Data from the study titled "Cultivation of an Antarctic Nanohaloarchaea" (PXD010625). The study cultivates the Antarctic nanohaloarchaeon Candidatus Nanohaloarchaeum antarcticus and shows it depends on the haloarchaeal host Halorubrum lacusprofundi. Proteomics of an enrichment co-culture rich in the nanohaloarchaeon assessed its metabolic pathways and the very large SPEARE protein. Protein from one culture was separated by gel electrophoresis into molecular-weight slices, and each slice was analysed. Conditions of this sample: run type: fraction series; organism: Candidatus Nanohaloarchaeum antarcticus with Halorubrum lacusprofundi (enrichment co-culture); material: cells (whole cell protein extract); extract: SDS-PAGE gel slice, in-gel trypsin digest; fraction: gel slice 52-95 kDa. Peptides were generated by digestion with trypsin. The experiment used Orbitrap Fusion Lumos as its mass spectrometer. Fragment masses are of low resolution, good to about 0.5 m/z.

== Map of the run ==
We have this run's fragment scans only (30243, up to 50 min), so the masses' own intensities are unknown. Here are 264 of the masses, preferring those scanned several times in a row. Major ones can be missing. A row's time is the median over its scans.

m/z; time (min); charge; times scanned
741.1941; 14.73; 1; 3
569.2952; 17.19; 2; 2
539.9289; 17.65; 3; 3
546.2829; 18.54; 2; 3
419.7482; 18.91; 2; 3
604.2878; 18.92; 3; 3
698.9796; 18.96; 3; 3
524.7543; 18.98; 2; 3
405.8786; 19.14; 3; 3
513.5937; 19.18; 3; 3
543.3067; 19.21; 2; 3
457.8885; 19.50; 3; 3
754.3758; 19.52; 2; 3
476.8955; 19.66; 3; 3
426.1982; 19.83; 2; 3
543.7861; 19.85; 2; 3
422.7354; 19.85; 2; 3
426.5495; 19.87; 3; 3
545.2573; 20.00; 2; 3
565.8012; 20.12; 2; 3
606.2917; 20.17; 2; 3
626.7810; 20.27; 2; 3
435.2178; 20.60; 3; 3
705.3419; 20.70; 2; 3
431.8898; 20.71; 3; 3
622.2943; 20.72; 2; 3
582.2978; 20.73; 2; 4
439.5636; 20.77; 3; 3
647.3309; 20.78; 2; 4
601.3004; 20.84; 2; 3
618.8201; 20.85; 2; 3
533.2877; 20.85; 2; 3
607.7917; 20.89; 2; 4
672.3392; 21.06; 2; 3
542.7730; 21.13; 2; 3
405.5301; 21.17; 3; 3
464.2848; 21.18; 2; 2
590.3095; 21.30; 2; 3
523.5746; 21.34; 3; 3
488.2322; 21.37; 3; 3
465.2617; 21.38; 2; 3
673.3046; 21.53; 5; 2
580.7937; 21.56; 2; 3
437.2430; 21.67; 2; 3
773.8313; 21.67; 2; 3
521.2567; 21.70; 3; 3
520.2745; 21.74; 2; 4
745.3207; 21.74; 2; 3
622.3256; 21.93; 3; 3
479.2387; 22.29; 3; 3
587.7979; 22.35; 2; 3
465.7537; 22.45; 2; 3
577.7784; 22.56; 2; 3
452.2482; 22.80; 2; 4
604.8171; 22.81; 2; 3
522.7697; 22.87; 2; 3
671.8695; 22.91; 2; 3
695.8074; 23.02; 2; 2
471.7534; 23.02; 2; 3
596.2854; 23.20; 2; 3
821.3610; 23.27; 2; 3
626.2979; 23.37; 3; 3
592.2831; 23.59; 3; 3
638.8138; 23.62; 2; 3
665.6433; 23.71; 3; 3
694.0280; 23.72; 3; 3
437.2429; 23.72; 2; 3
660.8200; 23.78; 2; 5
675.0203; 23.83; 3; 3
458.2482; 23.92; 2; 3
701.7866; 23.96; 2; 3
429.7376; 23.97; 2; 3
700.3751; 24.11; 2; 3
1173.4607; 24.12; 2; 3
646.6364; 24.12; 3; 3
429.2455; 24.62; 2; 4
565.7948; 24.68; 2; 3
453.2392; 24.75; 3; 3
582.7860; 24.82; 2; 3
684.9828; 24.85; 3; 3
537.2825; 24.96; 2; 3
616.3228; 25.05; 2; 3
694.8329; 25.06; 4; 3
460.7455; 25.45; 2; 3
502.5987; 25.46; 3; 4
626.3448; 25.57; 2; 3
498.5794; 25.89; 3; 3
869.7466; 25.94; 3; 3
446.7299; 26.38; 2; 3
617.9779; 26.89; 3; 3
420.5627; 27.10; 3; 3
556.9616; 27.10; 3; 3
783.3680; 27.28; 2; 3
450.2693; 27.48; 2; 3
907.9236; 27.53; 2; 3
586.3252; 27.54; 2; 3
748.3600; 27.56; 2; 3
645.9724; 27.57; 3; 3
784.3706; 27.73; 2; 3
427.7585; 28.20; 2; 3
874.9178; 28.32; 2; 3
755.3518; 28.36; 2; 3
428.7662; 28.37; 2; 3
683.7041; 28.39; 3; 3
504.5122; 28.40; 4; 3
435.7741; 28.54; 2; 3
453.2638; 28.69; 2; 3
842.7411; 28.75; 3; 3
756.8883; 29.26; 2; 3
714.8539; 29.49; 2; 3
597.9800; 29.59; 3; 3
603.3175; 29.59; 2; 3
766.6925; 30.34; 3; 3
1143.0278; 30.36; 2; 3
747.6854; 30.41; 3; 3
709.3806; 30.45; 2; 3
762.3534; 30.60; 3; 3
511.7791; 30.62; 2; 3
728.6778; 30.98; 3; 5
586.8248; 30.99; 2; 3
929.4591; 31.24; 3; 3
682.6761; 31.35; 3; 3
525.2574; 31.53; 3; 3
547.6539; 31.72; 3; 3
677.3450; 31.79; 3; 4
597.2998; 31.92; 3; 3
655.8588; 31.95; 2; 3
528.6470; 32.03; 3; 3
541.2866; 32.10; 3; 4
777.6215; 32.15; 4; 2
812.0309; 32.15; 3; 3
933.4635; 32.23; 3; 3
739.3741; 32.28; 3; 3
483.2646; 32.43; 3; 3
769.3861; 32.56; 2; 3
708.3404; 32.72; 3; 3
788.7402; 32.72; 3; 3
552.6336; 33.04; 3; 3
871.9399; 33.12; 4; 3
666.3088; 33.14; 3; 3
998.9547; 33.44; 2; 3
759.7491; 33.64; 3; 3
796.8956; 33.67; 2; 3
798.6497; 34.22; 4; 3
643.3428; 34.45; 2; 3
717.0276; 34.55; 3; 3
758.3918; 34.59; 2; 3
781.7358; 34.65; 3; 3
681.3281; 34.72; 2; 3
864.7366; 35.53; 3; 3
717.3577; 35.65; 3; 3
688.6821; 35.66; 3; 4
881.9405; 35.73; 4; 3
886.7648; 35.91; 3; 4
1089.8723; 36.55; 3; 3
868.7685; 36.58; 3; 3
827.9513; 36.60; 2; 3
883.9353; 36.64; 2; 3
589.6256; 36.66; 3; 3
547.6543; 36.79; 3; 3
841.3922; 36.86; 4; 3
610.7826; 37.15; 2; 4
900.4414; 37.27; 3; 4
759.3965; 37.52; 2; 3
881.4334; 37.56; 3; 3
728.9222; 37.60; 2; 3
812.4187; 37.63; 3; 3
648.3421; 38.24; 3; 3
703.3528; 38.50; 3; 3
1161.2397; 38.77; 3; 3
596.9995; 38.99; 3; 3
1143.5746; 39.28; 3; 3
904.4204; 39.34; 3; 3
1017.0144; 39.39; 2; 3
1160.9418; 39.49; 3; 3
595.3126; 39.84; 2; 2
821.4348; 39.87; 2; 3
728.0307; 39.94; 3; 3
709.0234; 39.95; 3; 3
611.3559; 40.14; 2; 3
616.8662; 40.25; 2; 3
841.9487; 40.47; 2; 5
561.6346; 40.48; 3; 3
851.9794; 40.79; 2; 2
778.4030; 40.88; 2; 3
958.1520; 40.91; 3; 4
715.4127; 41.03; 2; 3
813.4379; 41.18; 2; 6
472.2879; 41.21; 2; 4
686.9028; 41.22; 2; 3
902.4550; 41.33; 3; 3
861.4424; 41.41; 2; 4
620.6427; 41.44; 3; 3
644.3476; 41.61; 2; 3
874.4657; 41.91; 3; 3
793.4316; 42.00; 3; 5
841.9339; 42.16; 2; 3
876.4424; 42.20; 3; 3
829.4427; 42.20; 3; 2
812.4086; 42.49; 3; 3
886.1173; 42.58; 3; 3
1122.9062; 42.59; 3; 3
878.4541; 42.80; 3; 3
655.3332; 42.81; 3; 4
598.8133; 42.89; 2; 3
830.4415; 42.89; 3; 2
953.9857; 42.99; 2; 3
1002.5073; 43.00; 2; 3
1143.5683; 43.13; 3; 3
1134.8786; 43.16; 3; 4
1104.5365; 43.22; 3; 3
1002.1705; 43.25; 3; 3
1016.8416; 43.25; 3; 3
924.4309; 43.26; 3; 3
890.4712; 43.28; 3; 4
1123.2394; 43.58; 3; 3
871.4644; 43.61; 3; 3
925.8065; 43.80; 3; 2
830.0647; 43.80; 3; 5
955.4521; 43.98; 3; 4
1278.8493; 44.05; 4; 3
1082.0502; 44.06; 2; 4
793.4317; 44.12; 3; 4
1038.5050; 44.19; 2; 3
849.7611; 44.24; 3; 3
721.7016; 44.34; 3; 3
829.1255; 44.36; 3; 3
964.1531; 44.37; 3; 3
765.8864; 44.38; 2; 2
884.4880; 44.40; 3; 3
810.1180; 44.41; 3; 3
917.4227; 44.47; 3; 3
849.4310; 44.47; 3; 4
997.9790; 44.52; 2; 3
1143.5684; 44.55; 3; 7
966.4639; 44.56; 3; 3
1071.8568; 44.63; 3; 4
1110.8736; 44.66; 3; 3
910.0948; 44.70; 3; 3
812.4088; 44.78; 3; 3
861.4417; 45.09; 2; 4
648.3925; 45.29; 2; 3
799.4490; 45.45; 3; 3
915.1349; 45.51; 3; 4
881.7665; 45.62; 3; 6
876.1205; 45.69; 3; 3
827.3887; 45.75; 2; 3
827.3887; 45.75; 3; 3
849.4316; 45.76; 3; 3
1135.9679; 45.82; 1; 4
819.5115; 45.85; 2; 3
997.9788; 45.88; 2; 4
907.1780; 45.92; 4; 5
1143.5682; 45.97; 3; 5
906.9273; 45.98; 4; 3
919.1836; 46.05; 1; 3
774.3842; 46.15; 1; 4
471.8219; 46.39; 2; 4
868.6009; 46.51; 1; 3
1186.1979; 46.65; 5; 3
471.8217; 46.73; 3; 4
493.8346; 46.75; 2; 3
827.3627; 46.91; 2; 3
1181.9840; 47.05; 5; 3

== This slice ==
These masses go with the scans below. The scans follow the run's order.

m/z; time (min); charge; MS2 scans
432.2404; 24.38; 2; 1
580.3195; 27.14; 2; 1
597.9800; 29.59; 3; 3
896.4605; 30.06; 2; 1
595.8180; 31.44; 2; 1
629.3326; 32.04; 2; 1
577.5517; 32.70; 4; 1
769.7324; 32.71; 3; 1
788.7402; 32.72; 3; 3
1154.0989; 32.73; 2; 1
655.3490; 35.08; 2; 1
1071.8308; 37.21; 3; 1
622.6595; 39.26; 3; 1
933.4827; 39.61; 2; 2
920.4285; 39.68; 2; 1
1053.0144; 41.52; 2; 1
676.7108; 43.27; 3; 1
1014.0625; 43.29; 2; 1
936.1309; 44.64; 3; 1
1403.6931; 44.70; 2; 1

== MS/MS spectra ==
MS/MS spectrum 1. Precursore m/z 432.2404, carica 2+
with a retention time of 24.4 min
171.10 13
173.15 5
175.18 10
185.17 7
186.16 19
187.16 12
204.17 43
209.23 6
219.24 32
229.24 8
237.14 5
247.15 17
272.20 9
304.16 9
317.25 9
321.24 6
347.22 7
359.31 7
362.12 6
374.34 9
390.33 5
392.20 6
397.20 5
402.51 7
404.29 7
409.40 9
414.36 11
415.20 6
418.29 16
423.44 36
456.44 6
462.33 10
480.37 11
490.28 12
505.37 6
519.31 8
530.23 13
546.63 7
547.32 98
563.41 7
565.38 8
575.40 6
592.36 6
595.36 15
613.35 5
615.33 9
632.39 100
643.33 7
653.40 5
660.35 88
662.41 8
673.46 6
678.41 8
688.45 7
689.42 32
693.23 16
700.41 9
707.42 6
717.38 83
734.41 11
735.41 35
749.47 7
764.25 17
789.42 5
Sequences that fit:
1. RDFAGLGK | high, 99%
Fragment assignments:
204.17: y2
317.25: y3
374.34: y4
592.36: y6
707.42: y7
272.20: b2
490.28: b4
547.32: b5
660.35: b6
717.38: b7
186.16: y2-18
575.40: y6-17
530.23: b5-17
643.33: b6-17
700.41: b7-17
519.31: a5
423.44: p-18(2+)

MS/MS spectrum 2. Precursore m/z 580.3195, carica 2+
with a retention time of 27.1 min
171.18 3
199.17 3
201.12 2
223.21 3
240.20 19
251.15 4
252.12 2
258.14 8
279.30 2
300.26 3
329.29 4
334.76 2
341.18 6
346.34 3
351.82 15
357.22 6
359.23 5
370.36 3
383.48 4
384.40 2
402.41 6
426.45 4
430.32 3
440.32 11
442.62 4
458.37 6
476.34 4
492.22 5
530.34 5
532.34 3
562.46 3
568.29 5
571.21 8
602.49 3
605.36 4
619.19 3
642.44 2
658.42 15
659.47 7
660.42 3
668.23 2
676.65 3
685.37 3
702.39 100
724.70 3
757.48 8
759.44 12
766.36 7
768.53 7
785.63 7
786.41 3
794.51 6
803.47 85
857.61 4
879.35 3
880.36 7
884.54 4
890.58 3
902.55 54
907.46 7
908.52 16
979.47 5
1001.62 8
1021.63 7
Sequences that fit:
1. GTVVTPEITSR | high, 98%
Fragment assignments:
476.34: y4
605.36: y5
702.39: y6
351.82: y6(2+)
803.47: y7
902.55: y8
1001.62: y9
258.14: b3
357.22: b4
685.37: y6-17
884.54: y8-18
240.20: b3-18
440.32: b5-18
329.29: a4
430.32: a5

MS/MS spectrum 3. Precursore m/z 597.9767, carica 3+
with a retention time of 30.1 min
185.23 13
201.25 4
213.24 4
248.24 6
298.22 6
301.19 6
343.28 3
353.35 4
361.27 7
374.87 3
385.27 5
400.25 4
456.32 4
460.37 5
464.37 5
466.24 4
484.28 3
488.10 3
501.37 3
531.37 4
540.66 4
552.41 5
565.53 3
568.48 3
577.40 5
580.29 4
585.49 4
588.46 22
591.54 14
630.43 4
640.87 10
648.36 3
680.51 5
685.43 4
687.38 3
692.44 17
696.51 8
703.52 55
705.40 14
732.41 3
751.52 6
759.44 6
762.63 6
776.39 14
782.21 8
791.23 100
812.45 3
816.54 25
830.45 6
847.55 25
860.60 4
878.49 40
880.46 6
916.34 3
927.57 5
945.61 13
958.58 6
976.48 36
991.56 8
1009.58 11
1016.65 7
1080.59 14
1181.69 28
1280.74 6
Sequences that fit:
1. AKEFNDAAEIDGAVLTK | high, 99%
Fragment assignments:
248.24: y2
361.27: y3
460.37: y4
531.37: y5
588.46: y6
703.52: y7
816.54: y8
945.61: y9
1016.65: y10
732.41: y14(2+)
705.40: b6
353.35: b6(2+)
776.39: b7
847.55: b8
976.48: b9
343.28: y3-18
685.43: y7-18
927.57: y9-18
687.38: b6-18
759.44: b7-17
830.45: b8-17
301.19: a3

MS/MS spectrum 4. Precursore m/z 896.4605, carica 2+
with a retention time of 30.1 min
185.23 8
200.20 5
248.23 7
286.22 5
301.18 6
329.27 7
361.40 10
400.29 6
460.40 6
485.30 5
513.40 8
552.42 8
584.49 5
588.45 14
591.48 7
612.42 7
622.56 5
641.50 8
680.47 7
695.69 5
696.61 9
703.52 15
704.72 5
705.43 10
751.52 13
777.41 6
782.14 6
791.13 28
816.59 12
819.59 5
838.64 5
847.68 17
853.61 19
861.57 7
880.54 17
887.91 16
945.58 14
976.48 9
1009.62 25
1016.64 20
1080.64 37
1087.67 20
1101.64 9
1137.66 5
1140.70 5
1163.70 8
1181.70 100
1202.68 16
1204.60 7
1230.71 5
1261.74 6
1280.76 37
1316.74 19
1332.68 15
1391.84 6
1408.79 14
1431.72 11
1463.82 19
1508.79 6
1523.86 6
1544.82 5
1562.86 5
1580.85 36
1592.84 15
The same neutral mass as scan 3, at another charge and at about the same time. Recurring here: that scan's y2, y3, y4, y6, y7, y8, y9 and y10.
Sequences that fit:
1. AKEFNDAAEIDGAVLTK | high, 99%
Fragment assignments:
248.23: y2
361.40: y3
460.40: y4
588.45: y6
703.52: y7
816.59: y8
945.58: y9
1016.64: y10
1087.67: y11
1202.68: y12
1316.74: y13
1463.82: y14
1592.84: y15
200.20: b2
329.27: b3
705.43: b6
976.48: b9
1204.60: b11
1261.74: b12
1332.68: b13
1431.72: b14
1544.82: b15
513.40: y5-18
301.18: a3
704.72: y7 iso1

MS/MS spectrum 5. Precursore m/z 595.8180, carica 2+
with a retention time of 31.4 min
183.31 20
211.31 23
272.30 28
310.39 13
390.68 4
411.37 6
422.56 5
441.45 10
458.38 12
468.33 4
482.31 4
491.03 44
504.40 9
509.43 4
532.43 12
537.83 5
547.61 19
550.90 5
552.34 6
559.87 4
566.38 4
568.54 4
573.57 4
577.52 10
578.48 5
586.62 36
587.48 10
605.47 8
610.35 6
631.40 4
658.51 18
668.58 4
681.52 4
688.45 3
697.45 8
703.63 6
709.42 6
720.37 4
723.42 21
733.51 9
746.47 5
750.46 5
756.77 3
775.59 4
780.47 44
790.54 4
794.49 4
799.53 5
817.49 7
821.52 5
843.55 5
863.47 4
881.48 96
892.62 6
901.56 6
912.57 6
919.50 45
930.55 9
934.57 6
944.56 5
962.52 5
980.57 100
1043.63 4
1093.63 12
Sequences that fit:
1. PIVTGHQGEPR | high, 99%
Fragment assignments:
272.30: y2
458.38: y4
723.42: y6
780.47: y7
881.48: y8
441.45: y8(2+)
980.57: y9
491.03: y9(2+)
1093.63: y10
547.61: y10(2+)
211.31: b2
310.39: b3
411.37: b4
468.33: b5
605.47: b6
733.51: b7
790.54: b8
919.50: b9
863.47: y8-18
962.52: y9-18
901.56: b9-18
183.31: a2
577.52: a6

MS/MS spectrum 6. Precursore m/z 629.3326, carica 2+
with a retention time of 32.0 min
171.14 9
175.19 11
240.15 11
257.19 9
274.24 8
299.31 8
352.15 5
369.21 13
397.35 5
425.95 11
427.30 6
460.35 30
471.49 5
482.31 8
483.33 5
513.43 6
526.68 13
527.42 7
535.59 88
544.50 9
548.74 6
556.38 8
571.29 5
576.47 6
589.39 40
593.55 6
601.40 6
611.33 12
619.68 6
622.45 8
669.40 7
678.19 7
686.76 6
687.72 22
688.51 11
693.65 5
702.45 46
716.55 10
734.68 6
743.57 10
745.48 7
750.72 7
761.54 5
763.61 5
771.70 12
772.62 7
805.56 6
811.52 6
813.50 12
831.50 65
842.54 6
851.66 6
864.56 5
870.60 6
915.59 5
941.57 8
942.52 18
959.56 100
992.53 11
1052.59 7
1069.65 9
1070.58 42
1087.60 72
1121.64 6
Sequences that fit:
1. AVQQELEWVR | high, 99%
Fragment assignments:
175.19: y1
274.24: y2
460.35: y3
589.39: y4
702.45: y5
831.50: y6
959.56: y7
1087.60: y8
544.50: y8(2+)
171.14: b2
299.31: b3
427.30: b4
556.38: b5
669.40: b6
257.19: y2-17
571.29: y4-18
813.50: y6-18
941.57: y7-18
942.52: y7-17
1069.65: y8-18
1070.58: y8-17

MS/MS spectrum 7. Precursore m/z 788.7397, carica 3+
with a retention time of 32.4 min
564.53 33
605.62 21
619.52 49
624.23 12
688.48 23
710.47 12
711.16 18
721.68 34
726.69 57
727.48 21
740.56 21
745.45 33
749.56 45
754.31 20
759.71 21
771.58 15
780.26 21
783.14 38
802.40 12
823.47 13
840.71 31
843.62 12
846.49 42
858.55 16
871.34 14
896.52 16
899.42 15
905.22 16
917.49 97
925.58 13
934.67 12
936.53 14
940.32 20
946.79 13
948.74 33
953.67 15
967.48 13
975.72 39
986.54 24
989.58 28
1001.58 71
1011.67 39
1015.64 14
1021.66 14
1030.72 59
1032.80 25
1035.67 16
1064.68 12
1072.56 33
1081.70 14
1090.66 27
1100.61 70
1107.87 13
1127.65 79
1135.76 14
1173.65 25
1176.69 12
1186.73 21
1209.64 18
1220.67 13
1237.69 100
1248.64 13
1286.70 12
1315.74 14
Sequences that fit:
1. (+57.02)-SDVLTERLEHPIATGNWVGGR | very low, 20%
2. SDVLTE(+57.02)RLEHPIATGNWVGGR | very low, 20%
3. SD(+57.02)VLTERLEHPIATGNWVGGR | very low, 15%
4. SDVLTERLE(+57.02)HPIATGNWVGGR | very low, 10%
Too few site-determining ions to place the modification firmly.
Fragment assignments (best match):
688.48: y6
745.45: y7
846.49: y8
917.49: y9
1030.72: y10
1127.65: y11
564.53: y11(2+)
858.55: b7
1100.61: b9
1237.69: b10
619.52: b10(2+)
783.14: p-18(3+)

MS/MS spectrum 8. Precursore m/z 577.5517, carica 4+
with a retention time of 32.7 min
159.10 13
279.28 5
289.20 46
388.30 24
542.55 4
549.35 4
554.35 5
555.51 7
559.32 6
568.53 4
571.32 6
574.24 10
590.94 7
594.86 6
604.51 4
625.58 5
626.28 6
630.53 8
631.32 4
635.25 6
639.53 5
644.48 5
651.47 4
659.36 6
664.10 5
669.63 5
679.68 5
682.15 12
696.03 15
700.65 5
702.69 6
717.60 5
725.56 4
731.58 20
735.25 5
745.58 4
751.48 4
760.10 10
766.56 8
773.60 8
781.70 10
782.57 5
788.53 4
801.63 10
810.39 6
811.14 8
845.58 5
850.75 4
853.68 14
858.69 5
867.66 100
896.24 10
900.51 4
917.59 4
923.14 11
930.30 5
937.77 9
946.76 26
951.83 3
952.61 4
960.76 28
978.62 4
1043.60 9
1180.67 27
Sequences that fit:
1. SDVLTERLEHPIATGNWVGGR | high, 99%
Fragment assignments:
289.20: y3
388.30: y4
574.24: y5
917.59: y9
1043.60: b9
1180.67: b10
590.94: b10(2+)
639.53: b11(2+)
696.03: b12(2+)
731.58: b13(2+)
810.39: b15(2+)
867.66: b16(2+)
960.76: b17(2+)
900.51: y9-17
630.53: b11-18(2+)
801.63: b15-18(2+) or b7
159.10: immonium W

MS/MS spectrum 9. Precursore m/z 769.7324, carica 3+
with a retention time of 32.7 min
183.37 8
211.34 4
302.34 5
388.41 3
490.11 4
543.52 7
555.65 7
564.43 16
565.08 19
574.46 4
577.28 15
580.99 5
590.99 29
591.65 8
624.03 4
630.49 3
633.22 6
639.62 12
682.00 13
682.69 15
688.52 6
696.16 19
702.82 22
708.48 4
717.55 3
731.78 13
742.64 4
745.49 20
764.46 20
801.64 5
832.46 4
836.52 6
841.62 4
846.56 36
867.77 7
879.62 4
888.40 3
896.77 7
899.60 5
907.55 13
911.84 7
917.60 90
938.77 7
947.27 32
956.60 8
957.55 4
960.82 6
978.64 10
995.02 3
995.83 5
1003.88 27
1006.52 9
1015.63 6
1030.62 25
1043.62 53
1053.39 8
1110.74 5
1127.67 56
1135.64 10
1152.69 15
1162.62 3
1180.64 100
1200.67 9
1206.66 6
The same neutral mass as scan 8, at another charge and at about the same time. Shared peaks include that scan's b10, b10(2+), b11(2+), b12(2+), b13(2+), y4, y5 and y9.
Sequences that fit:
1. SDVLTERLEHPIATGNWVGGR | high, 99%
Fragment assignments:
388.41: y4
574.46: y5
745.49: y7
846.56: y8
917.60: y9
1030.62: y10
1127.67: y11
564.43: y11(2+)
896.77: y16(2+)
947.27: y17(2+)
1003.88: y18(2+)
1053.39: y19(2+)
702.82: y19(3+)
302.34: b3
1043.62: b9
1180.64: b10
590.99: b10(2+)
639.62: b11(2+)
696.16: b12(2+)
731.78: b13(2+)
899.60: y9-18
624.03: y12-18(2+)
1162.62: b10-18
630.49: b11-18(2+)
1015.63: a9
1152.69: a10

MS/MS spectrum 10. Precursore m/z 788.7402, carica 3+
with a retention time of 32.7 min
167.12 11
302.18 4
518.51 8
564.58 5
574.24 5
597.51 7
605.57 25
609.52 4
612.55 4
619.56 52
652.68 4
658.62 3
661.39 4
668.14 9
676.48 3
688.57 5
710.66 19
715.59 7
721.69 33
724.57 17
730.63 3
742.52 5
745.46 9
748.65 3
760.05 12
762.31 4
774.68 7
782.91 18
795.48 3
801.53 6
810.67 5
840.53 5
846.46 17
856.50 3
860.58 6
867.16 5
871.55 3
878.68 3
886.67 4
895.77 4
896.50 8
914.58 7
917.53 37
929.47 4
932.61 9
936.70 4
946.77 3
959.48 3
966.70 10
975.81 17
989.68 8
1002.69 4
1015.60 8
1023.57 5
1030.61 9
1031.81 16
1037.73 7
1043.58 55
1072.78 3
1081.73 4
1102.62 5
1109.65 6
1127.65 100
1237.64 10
Against scan 8, the neutral mass is about 57.02 Da heavier. Shared peaks include that scan's b9 and y9. Moved by the same mass, divided by the ion's charge: that scan's b10 to 1237.64, b10(2+) to 619.56, b11(2+) to 668.14, b12(2+) to 724.57.
Sequences that fit:
1. SDVLTERLEH(+57.02)PIATGNWVGGR | fairly high, 90%
Fragment assignments:
745.46: y7
846.46: y8
917.53: y9
1030.61: y10
1127.65: y11
564.58: y11(2+)
661.39: y12(2+)
860.58: y15(2+)
975.81: y17(2+)
1031.81: y18(2+)
1081.73: y19(2+)
721.69: y19(3+)
302.18: b3
914.58: b8
1043.58: b9
1237.64: b10
619.56: b10(2+)
668.14: b11(2+)
724.57: b12(2+)
810.67: b14(2+)
1109.65: y11-18
966.70: y17-18(2+)
1015.60: a9
760.05: b13(2+) or y20(3+)

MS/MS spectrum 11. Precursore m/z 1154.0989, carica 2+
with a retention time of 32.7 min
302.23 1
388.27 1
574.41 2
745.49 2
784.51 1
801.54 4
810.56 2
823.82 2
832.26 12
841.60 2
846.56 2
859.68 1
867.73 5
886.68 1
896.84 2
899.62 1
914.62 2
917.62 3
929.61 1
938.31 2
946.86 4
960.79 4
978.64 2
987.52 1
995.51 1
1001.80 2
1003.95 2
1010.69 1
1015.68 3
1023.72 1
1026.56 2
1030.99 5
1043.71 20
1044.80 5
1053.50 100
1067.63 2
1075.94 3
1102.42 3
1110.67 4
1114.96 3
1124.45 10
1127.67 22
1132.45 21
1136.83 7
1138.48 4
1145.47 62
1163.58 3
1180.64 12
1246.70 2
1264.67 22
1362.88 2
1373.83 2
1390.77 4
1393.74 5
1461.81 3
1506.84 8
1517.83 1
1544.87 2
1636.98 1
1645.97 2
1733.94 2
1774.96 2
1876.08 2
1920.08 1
Same neutral mass as scan 8, in a different charge state and at about the same time. Recurring here: that scan's b9, b10, b16(2+), y4 and y9.
Sequences that fit:
1. SDVLTERLEHPIATGNWVGGR | high, 99%
Fragment assignments:
388.27: y4
745.49: y7
846.56: y8
917.62: y9
1127.67: y11
1264.67: y12
1393.74: y13
1506.84: y14
832.26: y15(2+)
1053.50: y19(2+)
302.23: b3
801.54: b7
1043.71: b9
1180.64: b10
1390.77: b12
1461.81: b13
1733.94: b16
867.73: b16(2+)
1246.70: y12-18
1026.56: b9-17
1163.58: b10-17
1544.87: b14-18
1015.68: a9
1362.88: a12
1145.47: p-18(2+)
1044.80: b9 iso1

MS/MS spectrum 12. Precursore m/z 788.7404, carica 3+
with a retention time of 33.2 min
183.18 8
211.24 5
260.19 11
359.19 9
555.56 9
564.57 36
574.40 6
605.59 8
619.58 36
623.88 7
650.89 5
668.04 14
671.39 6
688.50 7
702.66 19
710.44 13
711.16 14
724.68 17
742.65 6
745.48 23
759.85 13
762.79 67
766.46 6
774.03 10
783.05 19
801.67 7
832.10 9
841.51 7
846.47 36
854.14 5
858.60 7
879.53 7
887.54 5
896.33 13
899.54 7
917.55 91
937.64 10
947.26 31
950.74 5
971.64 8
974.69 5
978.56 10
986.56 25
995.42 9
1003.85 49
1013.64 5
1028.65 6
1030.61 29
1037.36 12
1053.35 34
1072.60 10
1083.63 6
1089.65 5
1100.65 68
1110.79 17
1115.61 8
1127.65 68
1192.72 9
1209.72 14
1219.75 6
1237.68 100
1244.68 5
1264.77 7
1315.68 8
Sequences that fit:
1. SD(+57.02)VLTERLEHPIATGNWVGGR | low, 40%
2. (+57.02)-SDVLTERLEHPIATGNWVGGR | very low, 30%
Too few site-determining ions to place the modification firmly.
Fragment assignments (best match):
574.40: y5
745.48: y7
846.47: y8
917.55: y9
1030.61: y10
1127.65: y11
564.57: y11(2+)
1264.77: y12
832.10: y15(2+)
947.26: y17(2+)
1003.85: y18(2+)
1053.35: y19(2+)
702.66: y19(3+)
260.19: b2
359.19: b3
858.60: b7
971.64: b8
1100.65: b9
1237.68: b10
619.58: b10(2+)
668.04: b11(2+)
724.68: b12(2+)
671.39: y6-17
899.54: y9-18
1013.64: y10-17
623.88: y12-18(2+)
841.51: b7-17
1083.63: b9-17
1219.75: b10-18
801.67: b14-18(2+)
1072.60: a9
1209.72: a10
759.85: b13(2+) or y20(3+)
896.33: b16(2+) or y16(2+)
783.05: p-18(3+)

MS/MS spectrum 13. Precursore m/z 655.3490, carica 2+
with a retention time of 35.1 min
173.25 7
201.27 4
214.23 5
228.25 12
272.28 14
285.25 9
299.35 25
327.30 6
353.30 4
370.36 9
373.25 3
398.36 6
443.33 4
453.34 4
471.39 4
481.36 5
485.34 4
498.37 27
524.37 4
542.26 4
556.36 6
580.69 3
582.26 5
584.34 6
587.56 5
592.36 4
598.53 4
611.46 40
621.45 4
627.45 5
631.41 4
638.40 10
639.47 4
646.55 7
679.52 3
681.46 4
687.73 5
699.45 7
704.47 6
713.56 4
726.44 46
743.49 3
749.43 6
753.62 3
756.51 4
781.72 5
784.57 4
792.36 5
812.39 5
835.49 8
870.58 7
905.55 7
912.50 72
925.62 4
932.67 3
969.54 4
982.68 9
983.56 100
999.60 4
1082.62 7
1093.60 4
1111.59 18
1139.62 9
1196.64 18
Sequences that fit:
1. LGGVAWDLPEPR | high, 99%
Fragment assignments:
272.28: y2
498.37: y4
611.46: y5
726.44: y6
912.50: y7
983.56: y8
1082.62: y9
1139.62: y10
1196.64: y11
228.25: b3
327.30: b4
398.36: b5
584.34: b6
699.45: b7
812.39: b8
481.36: y4-17
681.46: b7-18
299.35: a4
370.36: a5
556.36: a6
646.55: p-18(2+)

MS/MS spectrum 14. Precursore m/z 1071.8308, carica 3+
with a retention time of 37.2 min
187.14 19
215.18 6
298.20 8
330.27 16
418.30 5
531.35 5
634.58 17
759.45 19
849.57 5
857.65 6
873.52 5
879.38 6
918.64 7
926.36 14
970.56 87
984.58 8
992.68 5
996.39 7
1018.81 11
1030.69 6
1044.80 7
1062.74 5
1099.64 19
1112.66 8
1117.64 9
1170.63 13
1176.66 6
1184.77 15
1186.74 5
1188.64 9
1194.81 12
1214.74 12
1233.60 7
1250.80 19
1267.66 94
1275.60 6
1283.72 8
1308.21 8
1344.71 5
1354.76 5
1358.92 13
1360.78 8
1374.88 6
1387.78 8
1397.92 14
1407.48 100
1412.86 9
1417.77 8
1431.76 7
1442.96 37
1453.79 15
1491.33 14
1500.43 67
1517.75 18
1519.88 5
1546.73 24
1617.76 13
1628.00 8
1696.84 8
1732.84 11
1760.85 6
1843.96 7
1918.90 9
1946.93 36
Sequences that fit:
1. TIDAPTDEFRELEGGEGEPAEPNPMLGWR | high, 99%
Fragment assignments:
418.30: y3
531.35: y4
759.45: y6
873.52: y7
970.56: y8
1099.64: y9
1170.63: y10
1267.66: y11
634.58: y11(2+)
1453.79: y13
1696.84: y16
1112.66: y20(2+)
1250.80: y22(2+)
1308.21: y23(2+)
1358.92: y24(2+)
1407.48: y25(2+)
1442.96: y26(2+)
1500.43: y27(2+)
215.18: b2
330.27: b3
1275.60: b11
1517.75: b13
1760.85: b16
1946.93: b18
1491.33: y27-18(2+)
187.14: a2
1360.78: a12
1732.84: a16
1918.90: a18

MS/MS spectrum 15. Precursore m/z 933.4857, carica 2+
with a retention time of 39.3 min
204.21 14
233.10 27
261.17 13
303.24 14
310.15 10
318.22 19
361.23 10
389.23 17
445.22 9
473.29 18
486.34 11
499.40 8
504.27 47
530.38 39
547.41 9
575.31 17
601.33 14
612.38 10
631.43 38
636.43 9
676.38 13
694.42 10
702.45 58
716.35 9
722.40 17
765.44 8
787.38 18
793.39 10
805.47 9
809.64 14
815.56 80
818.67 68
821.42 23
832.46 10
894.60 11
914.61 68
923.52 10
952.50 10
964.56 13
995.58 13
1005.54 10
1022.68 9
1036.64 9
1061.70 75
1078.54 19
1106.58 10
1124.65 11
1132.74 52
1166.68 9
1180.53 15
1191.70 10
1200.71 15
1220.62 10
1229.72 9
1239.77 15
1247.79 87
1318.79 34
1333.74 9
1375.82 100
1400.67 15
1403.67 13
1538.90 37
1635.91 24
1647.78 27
Sequences that fit:
1. ETPYGADAFVLATGGLVGK | high, 99%
Fragment assignments:
204.21: y2
303.24: y3
530.38: y6
631.43: y7
702.45: y8
815.56: y9
914.61: y10
1061.70: y11
1132.74: y12
1247.79: y13
1318.79: y14
1375.82: y15
1538.90: y16
1635.91: y17
818.67: y17(2+)
805.47: b8
952.50: b9
1229.72: y13-18
809.64: y17-18(2+)
310.15: b3-18
601.33: b6-18
716.35: b7-18
787.38: b8-18
473.29: b4-18 or y5

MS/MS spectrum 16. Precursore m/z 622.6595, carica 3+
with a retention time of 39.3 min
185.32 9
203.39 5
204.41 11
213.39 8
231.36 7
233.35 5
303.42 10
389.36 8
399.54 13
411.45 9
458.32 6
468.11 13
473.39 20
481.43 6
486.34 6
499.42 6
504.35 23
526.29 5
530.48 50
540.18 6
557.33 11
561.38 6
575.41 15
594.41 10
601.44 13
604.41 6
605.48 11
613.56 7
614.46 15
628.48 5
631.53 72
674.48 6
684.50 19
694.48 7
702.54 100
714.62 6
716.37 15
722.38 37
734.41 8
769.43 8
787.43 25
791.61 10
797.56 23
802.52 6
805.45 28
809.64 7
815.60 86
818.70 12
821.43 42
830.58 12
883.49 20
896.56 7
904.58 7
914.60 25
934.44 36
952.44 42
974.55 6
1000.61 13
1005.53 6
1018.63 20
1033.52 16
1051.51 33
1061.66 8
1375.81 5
Same neutral mass as scan 15, at another charge and at about the same time. Recurring here: that scan's y6, y7, y8, y9, y10, y11, y15 and y17(2+).
Sequences that fit:
1. ETPYGADAFVLATGGLVGK | high, 99%
Fragment assignments:
204.41: y2
303.42: y3
473.39: y5
530.48: y6
631.53: y7
702.54: y8
815.60: y9
914.60: y10
1061.66: y11
1375.81: y15
818.70: y17(2+)
231.36: b2
734.41: b7
805.45: b8
952.44: b9
1051.51: b10
526.29: b10(2+)
613.56: y7-18
614.46: y7-17
684.50: y8-18
797.56: y9-18
896.56: y10-18
809.64: y17-18(2+)
601.44: b6-18
716.37: b7-18
787.43: b8-18
934.44: b9-18
468.11: b9-18(2+)
1033.52: b10-18
399.54: y9-18(2+) or y4-17

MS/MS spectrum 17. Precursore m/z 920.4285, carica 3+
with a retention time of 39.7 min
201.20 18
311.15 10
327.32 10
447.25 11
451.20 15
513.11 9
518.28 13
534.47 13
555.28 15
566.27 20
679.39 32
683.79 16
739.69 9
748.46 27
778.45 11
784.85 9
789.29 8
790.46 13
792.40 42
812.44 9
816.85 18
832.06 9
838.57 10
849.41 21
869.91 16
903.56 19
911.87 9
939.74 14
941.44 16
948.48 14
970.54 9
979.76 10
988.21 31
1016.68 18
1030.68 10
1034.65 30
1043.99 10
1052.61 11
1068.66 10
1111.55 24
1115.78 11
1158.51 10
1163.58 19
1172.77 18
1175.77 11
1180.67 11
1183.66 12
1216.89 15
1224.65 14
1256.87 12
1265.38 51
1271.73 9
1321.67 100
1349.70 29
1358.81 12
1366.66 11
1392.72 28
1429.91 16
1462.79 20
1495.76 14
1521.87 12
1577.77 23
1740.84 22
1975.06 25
Sequences that fit:
1. EVPDN(+0.98)VEPHYDLGEELEILDFER selected as M+1 | medium, 80%
2. EVPDNVEPHYDLGEELEILDFER selected as M+2 | very low, 10%
Either deamidation, or the instrument picked a heavier isotope.
Fragment assignments (best match):
451.20: y3
566.27: y4
679.39: y5
792.40: y6
1034.65: y8
1163.58: y9
1349.70: y11
1462.79: y12
1577.77: y13
1740.84: y14
939.74: y15(2+)
1975.06: y16
988.21: y16(2+)
1052.61: y17(2+)
1216.89: y20(2+)
1265.38: y21(2+)
903.56: y7-18
201.20: a2
789.29: y13(2+) or b14-18(2+)

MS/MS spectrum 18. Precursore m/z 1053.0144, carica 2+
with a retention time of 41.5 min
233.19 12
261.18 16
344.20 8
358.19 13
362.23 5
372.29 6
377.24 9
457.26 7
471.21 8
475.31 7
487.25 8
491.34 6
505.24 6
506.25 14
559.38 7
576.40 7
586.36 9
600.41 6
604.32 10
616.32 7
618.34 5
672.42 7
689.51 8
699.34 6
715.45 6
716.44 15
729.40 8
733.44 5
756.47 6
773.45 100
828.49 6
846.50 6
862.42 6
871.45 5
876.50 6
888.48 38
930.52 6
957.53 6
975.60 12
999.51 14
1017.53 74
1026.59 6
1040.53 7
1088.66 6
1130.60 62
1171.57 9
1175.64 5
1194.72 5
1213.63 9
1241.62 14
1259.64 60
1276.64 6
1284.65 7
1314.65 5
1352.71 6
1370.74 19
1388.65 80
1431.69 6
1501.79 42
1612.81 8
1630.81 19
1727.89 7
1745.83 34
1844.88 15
Sequences that fit:
1. LFVDELEEIEDGPIEAMR | fairly high, 90%
Fragment assignments:
377.24: y3
506.25: y4
716.44: y6
773.45: y7
888.48: y8
1017.53: y9
1130.60: y10
1259.64: y11
1388.65: y12
1501.79: y13
1630.81: y14
1745.83: y15
1844.88: y16
261.18: b2
475.31: b4
604.32: b5
846.50: b7
975.60: b8
1088.66: b9
756.47: y7-17
871.45: y8-17
999.51: y9-18
1241.62: y11-18
1370.74: y12-18
1612.81: y14-18
1727.89: y15-18
457.26: b4-18
586.36: b5-18
828.49: b7-18
957.53: b8-18
1314.65: b11-18
233.19: a2
576.40: a5
689.51: a6

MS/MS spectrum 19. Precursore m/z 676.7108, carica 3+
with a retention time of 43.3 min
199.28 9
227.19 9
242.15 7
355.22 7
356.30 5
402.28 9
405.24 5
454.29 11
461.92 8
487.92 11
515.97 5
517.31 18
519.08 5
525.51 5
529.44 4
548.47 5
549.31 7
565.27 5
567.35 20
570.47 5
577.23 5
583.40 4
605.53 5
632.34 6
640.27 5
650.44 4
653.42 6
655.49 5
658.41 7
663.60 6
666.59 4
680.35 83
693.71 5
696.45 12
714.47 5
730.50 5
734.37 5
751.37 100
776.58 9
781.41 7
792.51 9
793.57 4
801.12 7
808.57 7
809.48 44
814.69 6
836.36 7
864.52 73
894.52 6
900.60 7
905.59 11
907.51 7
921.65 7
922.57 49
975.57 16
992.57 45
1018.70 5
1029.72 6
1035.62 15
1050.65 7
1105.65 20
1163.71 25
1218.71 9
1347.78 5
Sequences that fit:
1. ILEPNLEILQIAYDQVR selected as M+1 | high, 99%
Fragment assignments:
402.28: y3
517.31: y4
680.35: y5
751.37: y6
864.52: y7
992.57: y8
1105.65: y9
1218.71: y10
227.19: b2
356.30: b3
567.35: b5
809.48: b7
922.57: b8
461.92: b8(2+)
1035.62: b9
1163.71: b10
734.37: y6-17
975.57: y8-17
487.92: y8-18(2+)
549.31: b5-18
792.51: b7-17
199.28: a2
793.57: b7-17 iso1

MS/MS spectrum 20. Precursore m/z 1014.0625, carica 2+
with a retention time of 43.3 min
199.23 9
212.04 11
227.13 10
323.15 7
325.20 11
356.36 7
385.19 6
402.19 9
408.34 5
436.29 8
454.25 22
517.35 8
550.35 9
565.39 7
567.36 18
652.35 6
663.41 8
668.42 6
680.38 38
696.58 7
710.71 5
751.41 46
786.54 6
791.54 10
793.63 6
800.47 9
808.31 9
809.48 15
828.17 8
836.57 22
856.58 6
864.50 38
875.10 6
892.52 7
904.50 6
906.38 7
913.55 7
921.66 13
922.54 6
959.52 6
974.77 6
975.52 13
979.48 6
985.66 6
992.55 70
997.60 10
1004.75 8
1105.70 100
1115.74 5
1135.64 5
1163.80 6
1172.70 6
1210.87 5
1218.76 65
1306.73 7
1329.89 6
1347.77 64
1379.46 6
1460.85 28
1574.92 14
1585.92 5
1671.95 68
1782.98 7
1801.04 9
Sequences that fit:
1. ILEPNLEILQIAYDQVR | high, 99%
Fragment assignments:
402.19: y3
517.35: y4
680.38: y5
751.41: y6
864.50: y7
992.55: y8
1105.70: y9
1218.76: y10
1347.77: y11
1460.85: y12
1574.92: y13
1671.95: y14
836.57: y14(2+)
1801.04: y15
227.13: b2
356.36: b3
567.36: b5
809.48: b7
922.54: b8
1163.80: b10
385.19: y3-17
975.52: y8-17
1782.98: y15-18
436.29: b4-17
550.35: b5-17
791.54: b7-18
904.50: b8-18
199.23: a2
652.35: a6
1135.64: a10

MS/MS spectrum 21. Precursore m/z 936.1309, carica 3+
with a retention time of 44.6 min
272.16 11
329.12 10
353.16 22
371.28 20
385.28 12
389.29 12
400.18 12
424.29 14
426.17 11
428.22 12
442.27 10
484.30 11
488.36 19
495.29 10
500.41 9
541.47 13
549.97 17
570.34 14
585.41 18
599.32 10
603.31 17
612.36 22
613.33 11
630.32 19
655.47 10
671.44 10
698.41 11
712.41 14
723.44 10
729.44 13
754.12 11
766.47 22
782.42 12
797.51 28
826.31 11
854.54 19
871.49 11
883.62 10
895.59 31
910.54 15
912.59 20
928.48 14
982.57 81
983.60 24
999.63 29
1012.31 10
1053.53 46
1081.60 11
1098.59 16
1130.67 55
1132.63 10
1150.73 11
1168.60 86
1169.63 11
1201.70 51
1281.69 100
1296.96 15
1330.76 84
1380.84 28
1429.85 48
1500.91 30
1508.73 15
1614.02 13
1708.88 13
Sequences that fit:
1. ETVNWVAAGAVAEQVLDASEYDVEIK | high, 99%
Fragment assignments:
389.29: y3
488.36: y4
603.31: y5
766.47: y6
895.59: y7
982.57: y8
1053.53: y9
1168.60: y10
1281.69: y11
1380.84: y12
1508.73: y13
1708.88: y15
630.32: b5
729.44: b6
871.49: b8
928.48: b9
999.63: b10
1098.59: b11
549.97: b11(2+)
1330.76: b25(2+)
371.28: y3-18
426.17: b4-18
612.36: b5-18
712.41: b6-17
782.42: b7-18
910.54: b9-18
1081.60: b11-17
585.41: y5-18 or b12(2+)
983.60: y8 iso1

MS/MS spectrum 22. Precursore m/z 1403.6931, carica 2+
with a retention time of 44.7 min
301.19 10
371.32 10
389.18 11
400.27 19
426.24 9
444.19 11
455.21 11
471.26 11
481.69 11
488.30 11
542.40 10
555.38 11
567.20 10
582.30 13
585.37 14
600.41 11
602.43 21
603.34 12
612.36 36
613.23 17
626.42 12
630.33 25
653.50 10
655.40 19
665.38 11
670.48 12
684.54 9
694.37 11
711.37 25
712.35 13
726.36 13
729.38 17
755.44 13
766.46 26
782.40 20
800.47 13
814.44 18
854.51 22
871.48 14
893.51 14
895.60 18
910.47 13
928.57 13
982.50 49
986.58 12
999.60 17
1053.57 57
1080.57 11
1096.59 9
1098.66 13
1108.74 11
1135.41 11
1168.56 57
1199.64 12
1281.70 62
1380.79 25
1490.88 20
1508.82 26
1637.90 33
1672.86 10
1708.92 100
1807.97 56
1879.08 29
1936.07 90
The same neutral mass as scan 21, at another charge and at about the same time. Recurring here: scan 21's y7, y8, y9, y10, y11, y12, y13 and y15.
Sequences that fit:
1. ETVNWVAAGAVAEQVLDASEYDVEIK | high, 99%
Fragment assignments:
389.18: y3
488.30: y4
766.46: y6
895.60: y7
982.50: y8
1053.57: y9
1168.56: y10
1281.70: y11
1380.79: y12
1508.82: y13
1637.90: y14
1708.92: y15
1807.97: y16
1879.08: y17
1936.07: y18
444.19: b4
630.33: b5
729.38: b6
800.47: b7
871.48: b8
928.57: b9
999.60: b10
1098.66: b11
371.32: y3-18
471.26: y4-17
585.37: y5-18
1490.88: y13-18
426.24: b4-18
612.36: b5-18
711.37: b6-18
782.40: b7-18
854.51: b8-17
910.47: b9-18
1080.57: b11-18
602.43: a5
613.23: b5-18 iso1

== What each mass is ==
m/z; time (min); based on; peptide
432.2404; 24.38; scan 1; RDFAGLGK
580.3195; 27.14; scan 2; GTVVTPEITSR
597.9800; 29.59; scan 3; AKEFNDAAEIDGAVLTK
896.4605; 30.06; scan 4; AKEFNDAAEIDGAVLTK
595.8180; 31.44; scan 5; PIVTGHQGEPR
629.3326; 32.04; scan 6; AVQQELEWVR
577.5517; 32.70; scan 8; SDVLTERLEHPIATGNWVGGR
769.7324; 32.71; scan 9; SDVLTERLEHPIATGNWVGGR
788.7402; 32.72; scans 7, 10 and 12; SDVLTERLEH(+57.02)PIATGNWVGGR
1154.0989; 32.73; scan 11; SDVLTERLEHPIATGNWVGGR
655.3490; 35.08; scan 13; LGGVAWDLPEPR
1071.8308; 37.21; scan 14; TIDAPTDEFRELEGGEGEPAEPNPMLGWR
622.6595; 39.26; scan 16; ETPYGADAFVLATGGLVGK
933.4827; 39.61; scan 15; ETPYGADAFVLATGGLVGK
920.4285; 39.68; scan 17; EVPDN(+0.98)VEPHYDLGEELEILDFER selected as M+1 (uncertain)
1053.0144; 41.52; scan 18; LFVDELEEIEDGPIEAMR
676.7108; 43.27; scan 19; ILEPNLEILQIAYDQVR selected as M+1
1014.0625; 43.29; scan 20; ILEPNLEILQIAYDQVR
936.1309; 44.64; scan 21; ETVNWVAAGAVAEQVLDASEYDVEIK
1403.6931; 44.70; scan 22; ETVNWVAAGAVAEQVLDASEYDVEIK